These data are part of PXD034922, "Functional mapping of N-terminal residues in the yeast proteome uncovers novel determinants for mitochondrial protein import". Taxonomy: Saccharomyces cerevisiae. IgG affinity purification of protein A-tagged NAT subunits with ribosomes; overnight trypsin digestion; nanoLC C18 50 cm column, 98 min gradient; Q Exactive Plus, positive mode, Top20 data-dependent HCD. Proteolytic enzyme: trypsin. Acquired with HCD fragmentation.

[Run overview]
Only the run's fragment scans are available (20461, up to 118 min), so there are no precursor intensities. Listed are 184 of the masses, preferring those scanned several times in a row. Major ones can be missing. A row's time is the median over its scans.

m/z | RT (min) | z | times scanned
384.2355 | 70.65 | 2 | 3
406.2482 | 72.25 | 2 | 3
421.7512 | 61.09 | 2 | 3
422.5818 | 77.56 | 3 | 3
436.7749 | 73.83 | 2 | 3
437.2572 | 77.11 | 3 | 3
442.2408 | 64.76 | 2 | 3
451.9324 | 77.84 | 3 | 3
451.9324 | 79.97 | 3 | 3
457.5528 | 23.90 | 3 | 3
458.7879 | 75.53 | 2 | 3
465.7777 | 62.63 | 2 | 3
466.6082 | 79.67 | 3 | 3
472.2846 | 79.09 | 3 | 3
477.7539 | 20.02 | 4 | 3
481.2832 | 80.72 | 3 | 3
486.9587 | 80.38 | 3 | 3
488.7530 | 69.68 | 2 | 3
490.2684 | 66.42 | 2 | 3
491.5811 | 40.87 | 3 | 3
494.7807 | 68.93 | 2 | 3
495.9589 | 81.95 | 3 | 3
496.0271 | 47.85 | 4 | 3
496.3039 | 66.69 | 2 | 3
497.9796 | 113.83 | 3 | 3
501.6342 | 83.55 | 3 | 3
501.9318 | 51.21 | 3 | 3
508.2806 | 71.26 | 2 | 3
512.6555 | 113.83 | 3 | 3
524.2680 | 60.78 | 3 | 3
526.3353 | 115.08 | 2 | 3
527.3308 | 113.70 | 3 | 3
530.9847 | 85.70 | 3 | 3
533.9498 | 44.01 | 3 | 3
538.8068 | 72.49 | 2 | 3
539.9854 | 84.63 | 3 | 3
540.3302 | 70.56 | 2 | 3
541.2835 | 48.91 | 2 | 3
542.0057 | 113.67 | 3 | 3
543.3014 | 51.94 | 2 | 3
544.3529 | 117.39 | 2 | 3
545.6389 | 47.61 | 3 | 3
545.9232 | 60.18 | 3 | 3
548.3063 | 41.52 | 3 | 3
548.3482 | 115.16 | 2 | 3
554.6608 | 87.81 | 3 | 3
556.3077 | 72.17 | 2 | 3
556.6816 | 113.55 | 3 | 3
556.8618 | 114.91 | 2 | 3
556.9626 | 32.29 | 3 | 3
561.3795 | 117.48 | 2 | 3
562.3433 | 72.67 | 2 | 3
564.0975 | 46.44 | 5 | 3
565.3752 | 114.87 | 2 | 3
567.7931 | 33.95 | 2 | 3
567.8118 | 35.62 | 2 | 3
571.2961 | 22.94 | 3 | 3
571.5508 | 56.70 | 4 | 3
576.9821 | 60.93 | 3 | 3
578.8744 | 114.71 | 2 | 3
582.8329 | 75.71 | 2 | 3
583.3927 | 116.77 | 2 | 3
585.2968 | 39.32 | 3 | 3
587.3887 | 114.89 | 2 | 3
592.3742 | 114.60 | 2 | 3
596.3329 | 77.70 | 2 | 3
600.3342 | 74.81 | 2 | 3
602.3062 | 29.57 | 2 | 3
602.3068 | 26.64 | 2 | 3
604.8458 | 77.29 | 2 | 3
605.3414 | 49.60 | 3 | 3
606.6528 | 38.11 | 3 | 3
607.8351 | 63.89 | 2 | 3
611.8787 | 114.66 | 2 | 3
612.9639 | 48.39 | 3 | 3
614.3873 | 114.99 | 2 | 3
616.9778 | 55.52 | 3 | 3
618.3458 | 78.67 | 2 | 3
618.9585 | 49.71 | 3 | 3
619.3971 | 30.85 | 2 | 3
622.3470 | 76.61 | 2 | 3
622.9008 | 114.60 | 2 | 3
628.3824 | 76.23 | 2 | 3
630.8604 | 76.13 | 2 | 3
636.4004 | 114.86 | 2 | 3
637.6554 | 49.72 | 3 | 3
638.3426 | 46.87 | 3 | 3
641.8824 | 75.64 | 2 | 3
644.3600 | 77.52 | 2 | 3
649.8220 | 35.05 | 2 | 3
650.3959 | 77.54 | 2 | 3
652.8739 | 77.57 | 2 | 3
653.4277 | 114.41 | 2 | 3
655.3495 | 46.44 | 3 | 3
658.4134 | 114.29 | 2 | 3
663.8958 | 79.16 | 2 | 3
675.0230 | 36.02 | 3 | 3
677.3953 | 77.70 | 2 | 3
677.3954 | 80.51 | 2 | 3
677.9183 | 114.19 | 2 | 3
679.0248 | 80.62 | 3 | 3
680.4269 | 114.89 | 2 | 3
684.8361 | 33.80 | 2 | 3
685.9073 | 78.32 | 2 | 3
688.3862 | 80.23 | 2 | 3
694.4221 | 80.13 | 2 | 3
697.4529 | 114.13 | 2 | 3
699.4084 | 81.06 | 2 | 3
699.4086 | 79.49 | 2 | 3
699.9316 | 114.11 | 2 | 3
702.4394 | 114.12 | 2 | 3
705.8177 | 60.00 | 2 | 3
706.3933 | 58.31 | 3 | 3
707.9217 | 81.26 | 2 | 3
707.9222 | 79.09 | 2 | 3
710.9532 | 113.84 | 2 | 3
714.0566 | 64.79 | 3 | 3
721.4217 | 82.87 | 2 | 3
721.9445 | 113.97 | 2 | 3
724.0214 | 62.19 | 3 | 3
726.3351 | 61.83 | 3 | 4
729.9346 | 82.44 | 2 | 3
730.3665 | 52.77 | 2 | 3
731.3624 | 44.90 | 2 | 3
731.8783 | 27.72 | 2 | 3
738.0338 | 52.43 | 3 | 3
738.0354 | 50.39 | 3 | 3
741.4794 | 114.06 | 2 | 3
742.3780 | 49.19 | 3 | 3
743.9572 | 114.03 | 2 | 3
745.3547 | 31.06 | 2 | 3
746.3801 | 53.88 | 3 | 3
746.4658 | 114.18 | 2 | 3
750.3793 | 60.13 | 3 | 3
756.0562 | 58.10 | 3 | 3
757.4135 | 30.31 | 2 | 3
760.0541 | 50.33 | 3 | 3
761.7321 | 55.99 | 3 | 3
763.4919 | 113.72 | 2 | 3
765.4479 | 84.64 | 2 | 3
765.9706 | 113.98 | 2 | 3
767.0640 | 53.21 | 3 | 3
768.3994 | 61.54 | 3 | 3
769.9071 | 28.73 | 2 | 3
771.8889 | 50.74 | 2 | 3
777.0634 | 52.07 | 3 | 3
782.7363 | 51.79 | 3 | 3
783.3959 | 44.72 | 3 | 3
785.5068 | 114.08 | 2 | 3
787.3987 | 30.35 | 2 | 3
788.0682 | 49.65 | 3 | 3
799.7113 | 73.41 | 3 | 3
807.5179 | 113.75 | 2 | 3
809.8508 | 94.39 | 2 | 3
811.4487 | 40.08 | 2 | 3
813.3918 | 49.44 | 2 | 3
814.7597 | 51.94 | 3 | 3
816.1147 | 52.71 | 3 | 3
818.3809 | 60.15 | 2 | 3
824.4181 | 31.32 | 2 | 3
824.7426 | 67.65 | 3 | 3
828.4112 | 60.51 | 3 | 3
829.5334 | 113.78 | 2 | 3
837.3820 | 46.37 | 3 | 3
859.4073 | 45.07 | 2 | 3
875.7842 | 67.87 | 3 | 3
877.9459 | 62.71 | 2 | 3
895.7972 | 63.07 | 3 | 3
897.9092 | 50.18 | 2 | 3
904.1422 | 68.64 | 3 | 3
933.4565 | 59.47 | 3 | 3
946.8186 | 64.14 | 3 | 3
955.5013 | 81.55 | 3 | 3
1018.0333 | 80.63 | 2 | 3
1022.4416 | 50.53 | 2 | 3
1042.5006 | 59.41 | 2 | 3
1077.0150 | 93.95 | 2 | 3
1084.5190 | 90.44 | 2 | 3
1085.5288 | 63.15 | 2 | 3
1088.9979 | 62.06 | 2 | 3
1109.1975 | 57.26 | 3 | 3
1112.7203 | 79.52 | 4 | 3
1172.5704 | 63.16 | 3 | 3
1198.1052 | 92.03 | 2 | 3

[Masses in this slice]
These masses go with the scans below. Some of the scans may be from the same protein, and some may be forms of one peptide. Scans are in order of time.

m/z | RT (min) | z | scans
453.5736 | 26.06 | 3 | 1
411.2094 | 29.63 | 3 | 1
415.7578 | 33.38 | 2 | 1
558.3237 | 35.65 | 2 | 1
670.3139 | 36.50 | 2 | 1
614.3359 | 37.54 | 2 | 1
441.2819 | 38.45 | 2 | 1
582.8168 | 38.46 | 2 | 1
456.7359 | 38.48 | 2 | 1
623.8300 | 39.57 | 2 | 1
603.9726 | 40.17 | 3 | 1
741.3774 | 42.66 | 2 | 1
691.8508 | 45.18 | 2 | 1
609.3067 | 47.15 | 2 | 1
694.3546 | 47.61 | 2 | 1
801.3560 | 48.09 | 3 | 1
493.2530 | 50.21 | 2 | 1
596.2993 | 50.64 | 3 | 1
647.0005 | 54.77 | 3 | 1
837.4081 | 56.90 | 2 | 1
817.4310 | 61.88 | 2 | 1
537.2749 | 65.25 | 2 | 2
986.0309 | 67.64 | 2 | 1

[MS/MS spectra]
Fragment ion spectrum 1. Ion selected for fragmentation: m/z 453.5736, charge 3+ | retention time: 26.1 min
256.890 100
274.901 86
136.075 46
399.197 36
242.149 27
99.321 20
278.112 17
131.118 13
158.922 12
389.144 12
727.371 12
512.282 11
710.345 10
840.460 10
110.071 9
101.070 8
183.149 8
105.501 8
ID: IQYNLNTLHDK
Confidence: secure
Protein: Tricalbin-1 (TCB1, Q12466)
Ions assigned:
ion	m/z
y3 +HDK	399.197
y4 +L	512.282
y6 +NT	727.371
y7 +L	840.460
b2 +IQ	242.149
y6-17	710.345
imm Q	101.070
imm H	110.071
imm Y	136.075

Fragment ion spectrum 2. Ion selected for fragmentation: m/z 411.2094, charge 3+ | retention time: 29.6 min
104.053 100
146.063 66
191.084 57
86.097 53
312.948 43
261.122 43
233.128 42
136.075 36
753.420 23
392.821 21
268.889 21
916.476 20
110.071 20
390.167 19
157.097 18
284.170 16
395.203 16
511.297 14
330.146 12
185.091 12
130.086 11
ID: MSPYELVQHK
Confidence: probable
Protein: DNA-directed RNA polymerase I subunit RPA135 (RPA135, P22138)
Ions assigned:
ion	m/z
y2 +HK	284.170
y4 +VQ	511.297
y6 +EL	753.420
y7 +Y	916.476
y1-17	130.086
y3-17	395.203
a2	191.084
SP-28 internal	157.097
SP internal	185.091
PY-28 internal	233.128
PY internal	261.122
PYE internal	390.167
imm L/I	86.097
imm M	104.053
imm H	110.071
imm Y	136.075

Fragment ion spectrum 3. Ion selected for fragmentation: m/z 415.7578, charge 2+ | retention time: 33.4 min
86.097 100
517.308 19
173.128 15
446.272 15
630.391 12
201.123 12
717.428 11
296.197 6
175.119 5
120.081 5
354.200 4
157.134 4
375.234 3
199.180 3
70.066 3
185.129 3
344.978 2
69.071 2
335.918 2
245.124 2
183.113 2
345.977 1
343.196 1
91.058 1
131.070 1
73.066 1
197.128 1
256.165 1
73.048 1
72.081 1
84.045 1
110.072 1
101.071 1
ID: ISLAAISR
Confidence: secure
Protein: Nucleolar GTP-binding protein 1 (NOG1, Q02892)
Ions assigned:
ion	m/z
y1 +R	175.119
y3 +IS	375.234
y4 +A	446.272
y5 +A	517.308
y6 +L	630.391
y7 +S	717.428
b2 +IS	201.123
y2-17	245.124
b2-18	183.113
b3-18	296.197
a2	173.128
LA-28 internal	157.134
LA internal	185.129
LAA internal	256.165
SLAA internal	343.196
imm L/I	86.097

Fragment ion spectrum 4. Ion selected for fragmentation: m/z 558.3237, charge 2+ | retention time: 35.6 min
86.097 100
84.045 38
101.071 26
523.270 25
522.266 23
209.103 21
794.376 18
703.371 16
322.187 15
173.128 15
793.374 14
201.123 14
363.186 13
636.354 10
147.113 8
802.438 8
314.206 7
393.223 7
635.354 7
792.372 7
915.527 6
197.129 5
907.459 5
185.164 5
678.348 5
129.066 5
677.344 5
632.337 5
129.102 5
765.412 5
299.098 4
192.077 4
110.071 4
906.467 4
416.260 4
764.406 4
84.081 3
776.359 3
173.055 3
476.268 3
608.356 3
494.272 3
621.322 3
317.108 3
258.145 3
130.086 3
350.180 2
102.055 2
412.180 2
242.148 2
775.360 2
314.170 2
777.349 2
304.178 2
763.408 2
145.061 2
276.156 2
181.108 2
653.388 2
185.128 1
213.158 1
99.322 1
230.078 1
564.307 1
ID: SILVATDVAAR
Confidence: secure
Protein: ATP-dependent rRNA helicase RRP3 (RRP3, P38712)
Ions assigned:
ion	m/z
y4	416.260
y6 +TD	632.337
y7 +A	703.371
y8 +V	802.438
y9 +L	915.527
b2 +SI	201.123
b3 +L	314.206
a2	173.128
VAA internal	242.148
imm L/I	86.097

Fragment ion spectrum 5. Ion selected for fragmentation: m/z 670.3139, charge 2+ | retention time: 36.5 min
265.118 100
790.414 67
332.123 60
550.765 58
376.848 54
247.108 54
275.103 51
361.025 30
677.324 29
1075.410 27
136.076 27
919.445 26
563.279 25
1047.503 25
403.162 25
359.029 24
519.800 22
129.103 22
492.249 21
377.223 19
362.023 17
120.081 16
ID: EYGAEINADMVK
Confidence: secure
Protein: Protein KRI1 (KRI1, P42846)
Ions assigned:
ion	m/z
y3 +MVK	377.223
y4 +D	492.249
y5 +A	563.279
y6 +N	677.324
y7 +I	790.414
y8 +E	919.445
y10 +GA	1047.503
y1-18	129.103
b2-18	275.103
b3-18	332.123
b4-18	403.162
a2	265.118
imm Y	136.076

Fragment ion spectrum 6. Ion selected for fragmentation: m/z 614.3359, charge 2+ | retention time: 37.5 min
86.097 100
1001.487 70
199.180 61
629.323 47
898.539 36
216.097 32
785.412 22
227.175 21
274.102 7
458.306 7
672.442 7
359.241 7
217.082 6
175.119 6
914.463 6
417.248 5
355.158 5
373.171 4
ID: IISEGVPDELR
Confidence: probable
Protein: RQC trigger complex subunit CUE3 (CUE3, P53137)
Ions assigned:
ion	m/z
y1 +R	175.119
y3 +EL	417.248
y5 +PD	629.323
y7 +GV	785.412
y8 +E	914.463
y9 +S	1001.487
b2 +II	227.175
a2	199.180
SE internal	217.082
SEG internal	274.102
SEGV internal	373.171
imm L/I	86.097

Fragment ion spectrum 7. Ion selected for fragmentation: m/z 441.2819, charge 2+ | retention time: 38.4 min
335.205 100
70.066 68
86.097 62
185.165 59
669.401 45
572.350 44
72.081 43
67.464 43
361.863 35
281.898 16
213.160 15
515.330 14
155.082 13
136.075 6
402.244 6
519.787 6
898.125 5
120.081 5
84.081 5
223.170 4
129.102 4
ID: VIPGINLR
Confidence: secure
Protein: Membrane-anchored lipid-binding protein YSP2 (YSP2, Q06681)
Ions assigned:
ion	m/z
y3 +NLR	402.244
y4 +I	515.330
y5 +G	572.350
y6 +P	669.401
y6^2+	335.205
b2 +VI	213.160
a2	185.165
PG internal	155.082
imm P	70.066
imm V	72.081
imm L/I	86.097

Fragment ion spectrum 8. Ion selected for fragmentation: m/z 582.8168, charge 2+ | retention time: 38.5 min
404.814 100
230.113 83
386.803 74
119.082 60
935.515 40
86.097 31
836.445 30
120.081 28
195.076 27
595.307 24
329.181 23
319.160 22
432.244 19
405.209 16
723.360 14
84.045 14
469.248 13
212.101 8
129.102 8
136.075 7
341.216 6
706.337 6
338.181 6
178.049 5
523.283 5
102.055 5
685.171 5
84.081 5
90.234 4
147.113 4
ID: TQVLQYLGDK
Confidence: secure
Protein: DNA-directed RNA polymerase I subunit RPA135 (RPA135, P22138)
Ions assigned:
ion	m/z
y1 +K	147.113
y3 +GD	319.160
y4 +L	432.244
y5 +Y	595.307
y6 +Q	723.360
y7 +L	836.445
y8 +V	935.515
b2 +TQ	230.113
b3 +V	329.181
y1-18	129.102
y6-17	706.337
y9-18^2+	523.283
b2-18	212.101
QVL internal	341.216
LQY internal	405.209
imm Q-17	84.045
imm K-17	84.081
imm L/I	86.097
imm Y	136.075

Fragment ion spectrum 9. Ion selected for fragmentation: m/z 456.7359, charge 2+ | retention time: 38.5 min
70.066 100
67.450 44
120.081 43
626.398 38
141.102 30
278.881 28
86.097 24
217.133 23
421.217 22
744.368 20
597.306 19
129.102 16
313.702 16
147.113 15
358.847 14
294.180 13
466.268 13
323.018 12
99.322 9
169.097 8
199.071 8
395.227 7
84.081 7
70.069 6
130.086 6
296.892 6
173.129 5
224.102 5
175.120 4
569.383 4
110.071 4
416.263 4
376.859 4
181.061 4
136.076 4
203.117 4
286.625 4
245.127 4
ID: APFMATFK
Confidence: secure
Protein: Phosphatidylinositol 4-kinase STT4 (STT4, P37297)
Ions assigned:
ion	m/z
y1 +K	147.113
y2 +F	294.180
y3 +T	395.227
y4 +A	466.268
y5 +M	597.306
y6 +F	744.368
y7^2+ +P	421.217
b2 +AP	169.097
y1-18	129.102
y1-17	130.086
a2	141.102
PF-28 internal	217.133
PF internal	245.127
imm P	70.066
imm K-17	84.081
imm F	120.081

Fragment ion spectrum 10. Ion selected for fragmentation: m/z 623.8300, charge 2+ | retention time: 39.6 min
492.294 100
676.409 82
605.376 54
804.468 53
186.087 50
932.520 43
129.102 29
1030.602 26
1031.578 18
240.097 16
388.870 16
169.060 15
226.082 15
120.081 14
ID: ANEQQAIGFLR
Confidence: secure
Protein: ATP-dependent helicase NAM7 (NAM7, P30771)
Ions assigned:
ion	m/z
y4	492.294
y5 +I	605.376
y6 +A	676.409
y7 +Q	804.468
y8 +Q	932.520
b2 +AN	186.087
b2-17	169.060
imm F	120.081

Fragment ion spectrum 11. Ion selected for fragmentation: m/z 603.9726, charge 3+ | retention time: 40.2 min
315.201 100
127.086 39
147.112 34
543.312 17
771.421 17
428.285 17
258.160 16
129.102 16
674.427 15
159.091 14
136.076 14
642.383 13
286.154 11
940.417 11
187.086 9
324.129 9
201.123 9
ID: VWDAHTETVEVDIPAK
Confidence: secure
Protein: Target of rapamycin complex 1 subunit KOG1 (KOG1, P38873)
Ions assigned:
ion	m/z
y1 +K	147.112
y3 +PA	315.201
y4 +I	428.285
y5 +D	543.312
y6 +V	642.383
y7 +E	771.421
b2 +VW	286.154
b8	940.417
y1-18	129.102
y2-17	201.123
a2	258.160
DAH internal	324.129
imm W	159.091

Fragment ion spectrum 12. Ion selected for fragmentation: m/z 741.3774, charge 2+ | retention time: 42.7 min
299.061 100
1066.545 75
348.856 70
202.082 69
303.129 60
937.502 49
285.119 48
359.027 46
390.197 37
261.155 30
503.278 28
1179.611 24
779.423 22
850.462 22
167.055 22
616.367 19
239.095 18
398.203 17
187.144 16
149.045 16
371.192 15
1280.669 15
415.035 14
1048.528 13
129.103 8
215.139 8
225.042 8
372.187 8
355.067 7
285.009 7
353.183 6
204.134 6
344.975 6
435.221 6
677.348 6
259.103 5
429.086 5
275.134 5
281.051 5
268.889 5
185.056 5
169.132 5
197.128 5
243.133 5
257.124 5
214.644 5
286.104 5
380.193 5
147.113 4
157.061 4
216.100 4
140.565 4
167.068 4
ID: SNTLESAYLIEGGK
Confidence: secure
Protein: RNA-binding protein NAB6 (NAB6, Q03735)
Ions assigned:
ion	m/z
y1 +K	147.113
y2 +G	204.134
y3 +G	261.155
y4 +E	390.197
y5 +I	503.278
y6 +L	616.367
y7 +Y	779.423
y8 +A	850.462
y9 +S	937.502
y10 +E	1066.545
y11 +L	1179.611
y12 +T	1280.669
b2 +SN	202.082
b3 +T	303.129
y1-18	129.103
y4-18	372.187
y10-18	1048.528
b2-17	185.056
b3-18	285.119
b3-17	286.104
b4-18	398.203
a3	275.134
TL-28 internal	187.144
TL-18 internal	197.128
TL internal	215.139
LE internal	243.133
SAYL internal	435.221

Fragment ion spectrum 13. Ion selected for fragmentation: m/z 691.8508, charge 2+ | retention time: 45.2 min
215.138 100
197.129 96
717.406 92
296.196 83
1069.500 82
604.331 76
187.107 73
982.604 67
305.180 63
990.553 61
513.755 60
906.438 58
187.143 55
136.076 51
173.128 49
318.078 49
ID: LTVYNSVDWTGK
Confidence: probable
Protein: Membrane-anchored lipid-binding protein YSP2 (YSP2, Q06681)
Ions assigned:
ion	m/z
y3 +TGK	305.180
y8	906.438
y9 +Y	1069.500
b2 +LT	215.138
y2-17	187.107
b2-18	197.129
b3-18	296.196
a2	187.143
imm Y	136.076

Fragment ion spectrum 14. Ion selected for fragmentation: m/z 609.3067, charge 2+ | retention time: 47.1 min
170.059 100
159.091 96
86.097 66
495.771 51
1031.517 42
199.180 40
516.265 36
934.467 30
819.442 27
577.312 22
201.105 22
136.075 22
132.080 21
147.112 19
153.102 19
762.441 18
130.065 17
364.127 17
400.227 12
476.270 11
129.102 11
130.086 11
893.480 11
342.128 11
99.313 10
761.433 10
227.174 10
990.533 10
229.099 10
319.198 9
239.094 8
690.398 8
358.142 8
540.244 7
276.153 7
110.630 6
ID: WPDEITSLEK
Confidence: secure
Protein: U3 small nucleolar RNA-associated protein 22 (UTP22, P53254)
Ions assigned:
ion	m/z
y1 +K	147.112
y2 +E	276.153
y4 +SL	476.270
y5 +T	577.312
y6 +I	690.398
y7 +E	819.442
y8 +D	934.467
y9 +P	1031.517
y9^2+	516.265
y1-18	129.102
y1-17	130.086
PDE internal	342.128
imm L/I	86.097
imm W	159.091

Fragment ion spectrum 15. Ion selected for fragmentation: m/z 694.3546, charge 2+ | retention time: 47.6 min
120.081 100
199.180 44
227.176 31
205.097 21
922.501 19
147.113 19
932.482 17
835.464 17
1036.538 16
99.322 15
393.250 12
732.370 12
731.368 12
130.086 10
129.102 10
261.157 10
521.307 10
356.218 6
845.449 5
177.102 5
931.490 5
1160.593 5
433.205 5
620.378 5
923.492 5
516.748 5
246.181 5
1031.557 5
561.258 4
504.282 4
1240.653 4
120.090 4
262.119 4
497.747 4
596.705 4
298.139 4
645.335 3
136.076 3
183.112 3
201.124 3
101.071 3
ID: FGFNSSQVQFVK
Confidence: secure
Protein: Target of rapamycin complex 1 subunit KOG1 (KOG1, P38873)
Ions assigned:
ion	m/z
y1 +K	147.113
y2 +V	246.181
y3 +F	393.250
y4 +Q	521.307
y5 +V	620.378
y7 +SQ	835.464
y8 +S	922.501
y9 +N	1036.538
b2 +FG	205.097
y1-18	129.102
y1-17	130.086
y4-17	504.282
a2	177.102
FN internal	262.119
imm Q	101.071
imm F	120.081
Probably co-isolated: LLEVSLGIQGDNK, charge 2, m/z 693.38; its peaks: b2 227.176, y2 261.157, b3 356.218, y4 433.205, y5 561.258, y7 731.368

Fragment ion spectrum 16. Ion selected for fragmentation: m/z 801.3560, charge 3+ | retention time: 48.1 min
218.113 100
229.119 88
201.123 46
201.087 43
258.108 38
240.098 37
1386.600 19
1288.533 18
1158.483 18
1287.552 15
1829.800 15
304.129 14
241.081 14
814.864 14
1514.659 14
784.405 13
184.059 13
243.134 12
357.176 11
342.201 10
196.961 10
ID: VEIEYEEEHEVQNAEQEVAQ
Confidence: probable
Protein: Protein MAK16 (MAK16, P10962)
Ions assigned:
ion	m/z
y2 +AQ	218.113
b2 +VE	229.119
b3 +I	342.201
b9	1158.483
b10 +E	1287.552
b11 +V	1386.600
b12 +Q	1514.659
b13^2+ +N	814.864
y2-17	201.087
a2	201.123
EQ-18 internal	240.098
EI internal	243.134
EQ internal	258.108
EVQ internal	357.176

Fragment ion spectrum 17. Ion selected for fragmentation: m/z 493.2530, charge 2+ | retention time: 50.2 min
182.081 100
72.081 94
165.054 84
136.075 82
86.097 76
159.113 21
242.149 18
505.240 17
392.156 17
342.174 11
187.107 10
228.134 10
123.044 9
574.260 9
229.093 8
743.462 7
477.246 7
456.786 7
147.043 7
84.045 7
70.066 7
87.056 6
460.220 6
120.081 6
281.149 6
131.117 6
ID: INNYISVY
Confidence: secure
Protein: V-type proton ATPase subunit d (VMA6, P32366)
Ions assigned:
ion	m/z
y1 +Y	182.081
y2 +V	281.149
b2 +IN	228.134
b3 +N	342.174
b4 +Y	505.240
a4	477.246
SV-28 internal	159.113
SV internal	187.107
NN internal	229.093
NNY internal	392.156
imm V	72.081
imm L/I	86.097
imm N	87.056
imm Y	136.075

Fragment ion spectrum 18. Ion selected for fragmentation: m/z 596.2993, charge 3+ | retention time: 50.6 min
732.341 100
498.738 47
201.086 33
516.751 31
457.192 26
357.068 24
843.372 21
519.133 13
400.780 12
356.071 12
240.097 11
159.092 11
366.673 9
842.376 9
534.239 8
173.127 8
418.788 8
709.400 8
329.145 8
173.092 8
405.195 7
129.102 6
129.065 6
ID: QLLSWVAEQPTEEEK
Confidence: uncertain
Protein: ATP-dependent helicase NAM7 (NAM7, P30771), if the peptide is right
Ions assigned:
ion	m/z
y3 +EEK	405.195
y4 +E	534.239
y6 +PT	732.341
y6^2+	366.673
y1-18	129.102
y7-18	842.376
y7-17	843.372
b6-18	709.400
AE-28 internal	173.092
AE internal	201.086
AEQ internal	329.145
PTEE internal	457.192
imm W	159.092

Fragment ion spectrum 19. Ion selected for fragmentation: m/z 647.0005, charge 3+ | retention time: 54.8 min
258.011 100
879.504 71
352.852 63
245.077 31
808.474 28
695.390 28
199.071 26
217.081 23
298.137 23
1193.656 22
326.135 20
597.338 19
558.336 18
ID: EDVESSVSNLALHNLVGR
Confidence: probable
Protein: ATP-dependent helicase NAM7 (NAM7, P30771)
Ions assigned:
ion	m/z
y5	558.336
y6 +H	695.390
y7 +L	808.474
y8 +A	879.504
y11 +SNL	1193.656
y11^2+	597.338
b2 +ED	245.077
b3-18	326.135
a2	217.081

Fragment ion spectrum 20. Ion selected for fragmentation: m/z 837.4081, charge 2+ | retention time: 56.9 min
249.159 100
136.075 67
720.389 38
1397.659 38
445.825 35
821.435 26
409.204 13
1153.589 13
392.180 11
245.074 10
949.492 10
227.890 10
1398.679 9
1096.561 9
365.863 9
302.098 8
ID: YIDEGFQTPTLFDK
Confidence: secure
Protein: U3 small nucleolar RNA-associated protein 22 (UTP22, P53254)
Ions assigned:
ion	m/z
y3 +FDK	409.204
y6 +PTL	720.389
y7 +T	821.435
y8 +Q	949.492
y9 +F	1096.561
y10 +G	1153.589
y12 +DE	1397.659
b3 +YID	392.180
a2	249.159
DE internal	245.074
DEG internal	302.098
imm Y	136.075

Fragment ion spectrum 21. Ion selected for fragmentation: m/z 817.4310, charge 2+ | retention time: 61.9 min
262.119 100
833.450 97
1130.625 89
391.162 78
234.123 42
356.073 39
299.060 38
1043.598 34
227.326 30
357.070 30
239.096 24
ID: NFEISPIPNNFLTK
Confidence: probable
Protein: Membrane-anchored lipid-binding protein YSP2 (YSP2, Q06681)
Ions assigned:
ion	m/z
y7	833.450
y9 +PI	1043.598
y10 +S	1130.625
b2 +NF	262.119
b3 +E	391.162
a2	234.123

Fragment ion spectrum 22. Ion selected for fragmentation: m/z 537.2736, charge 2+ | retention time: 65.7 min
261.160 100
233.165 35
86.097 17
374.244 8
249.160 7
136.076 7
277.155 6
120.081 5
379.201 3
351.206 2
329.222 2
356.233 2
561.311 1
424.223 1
ID: no reliable match

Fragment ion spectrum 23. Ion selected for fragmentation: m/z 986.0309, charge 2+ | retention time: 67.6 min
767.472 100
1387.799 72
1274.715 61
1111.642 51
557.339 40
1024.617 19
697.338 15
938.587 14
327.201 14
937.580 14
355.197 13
ID: NDPSGILYSSGIPLPIATR
Confidence: probable
Protein: U3 small nucleolar RNA-associated protein 22 (UTP22, P53254)
Ions assigned:
ion	m/z
y5	557.339
y7 +PL	767.472
y9 +GI	937.580
y10 +S	1024.617
y11 +S	1111.642
y12 +Y	1274.715
y13 +L	1387.799
b7	697.338
PSGI internal	355.197
y9 M+1	938.587

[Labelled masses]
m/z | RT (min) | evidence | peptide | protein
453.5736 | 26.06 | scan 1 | IQYNLNTLHDK | TCB1
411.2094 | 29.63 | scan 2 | MSPYELVQHK | RPA135
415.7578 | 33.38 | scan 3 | ISLAAISR | NOG1
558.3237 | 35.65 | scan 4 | SILVATDVAAR | RRP3
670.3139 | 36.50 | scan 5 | EYGAEINADMVK | KRI1
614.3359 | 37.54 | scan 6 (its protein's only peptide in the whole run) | IISEGVPDELR | CUE3 (rests on one peptide)
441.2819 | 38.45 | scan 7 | VIPGINLR | YSP2
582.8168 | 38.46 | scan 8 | TQVLQYLGDK | RPA135
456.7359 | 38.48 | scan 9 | APFMATFK | STT4
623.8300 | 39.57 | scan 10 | ANEQQAIGFLR | NAM7
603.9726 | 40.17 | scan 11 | VWDAHTETVEVDIPAK | KOG1
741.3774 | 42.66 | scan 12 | SNTLESAYLIEGGK | NAB6
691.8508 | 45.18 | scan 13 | LTVYNSVDWTGK | YSP2
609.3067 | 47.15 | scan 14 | WPDEITSLEK | UTP22
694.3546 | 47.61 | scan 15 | FGFNSSQVQFVK | KOG1
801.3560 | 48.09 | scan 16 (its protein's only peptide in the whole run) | VEIEYEEEHEVQNAEQEVAQ | MAK16 (rests on one peptide)
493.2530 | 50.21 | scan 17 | INNYISVY | VMA6
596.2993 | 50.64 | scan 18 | QLLSWVAEQPTEEEK (uncertain) | NAM7, if the peptide is right
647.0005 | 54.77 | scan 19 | EDVESSVSNLALHNLVGR | NAM7
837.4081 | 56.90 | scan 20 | YIDEGFQTPTLFDK | UTP22
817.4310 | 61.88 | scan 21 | NFEISPIPNNFLTK | YSP2
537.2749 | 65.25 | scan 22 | unassigned | -
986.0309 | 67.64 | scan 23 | NDPSGILYSSGIPLPIATR | UTP22

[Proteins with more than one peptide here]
- Scans 2 and 8: 2 peptides of DNA-directed RNA polymerase I subunit RPA135 (RPA135, P22138). These scans cover residues 175-184 and 324-333 of its 1203 residues.
- Scans 7, 13 and 21: 3 peptides of Membrane-anchored lipid-binding protein YSP2 (YSP2, Q06681). These scans cover residues 580-587, 888-901 and 973-984 of its 1438 residues.
- Scans 10 and 19: 2 peptides of ATP-dependent helicase NAM7 (NAM7, P30771). These scans cover residues 488-505 and 780-790 of its 971 residues. Scan 18 may belong here too.
- Scans 11 and 15: 2 peptides of Target of rapamycin complex 1 subunit KOG1 (KOG1, P38873). These scans cover residues 1027-1038 and 1335-1350 of its 1557 residues.
- Scans 14, 20 and 23: 3 peptides of U3 small nucleolar RNA-associated protein 22 (UTP22, P53254). These scans cover residues 457-470, 792-801 and 1045-1063 of its 1237 residues.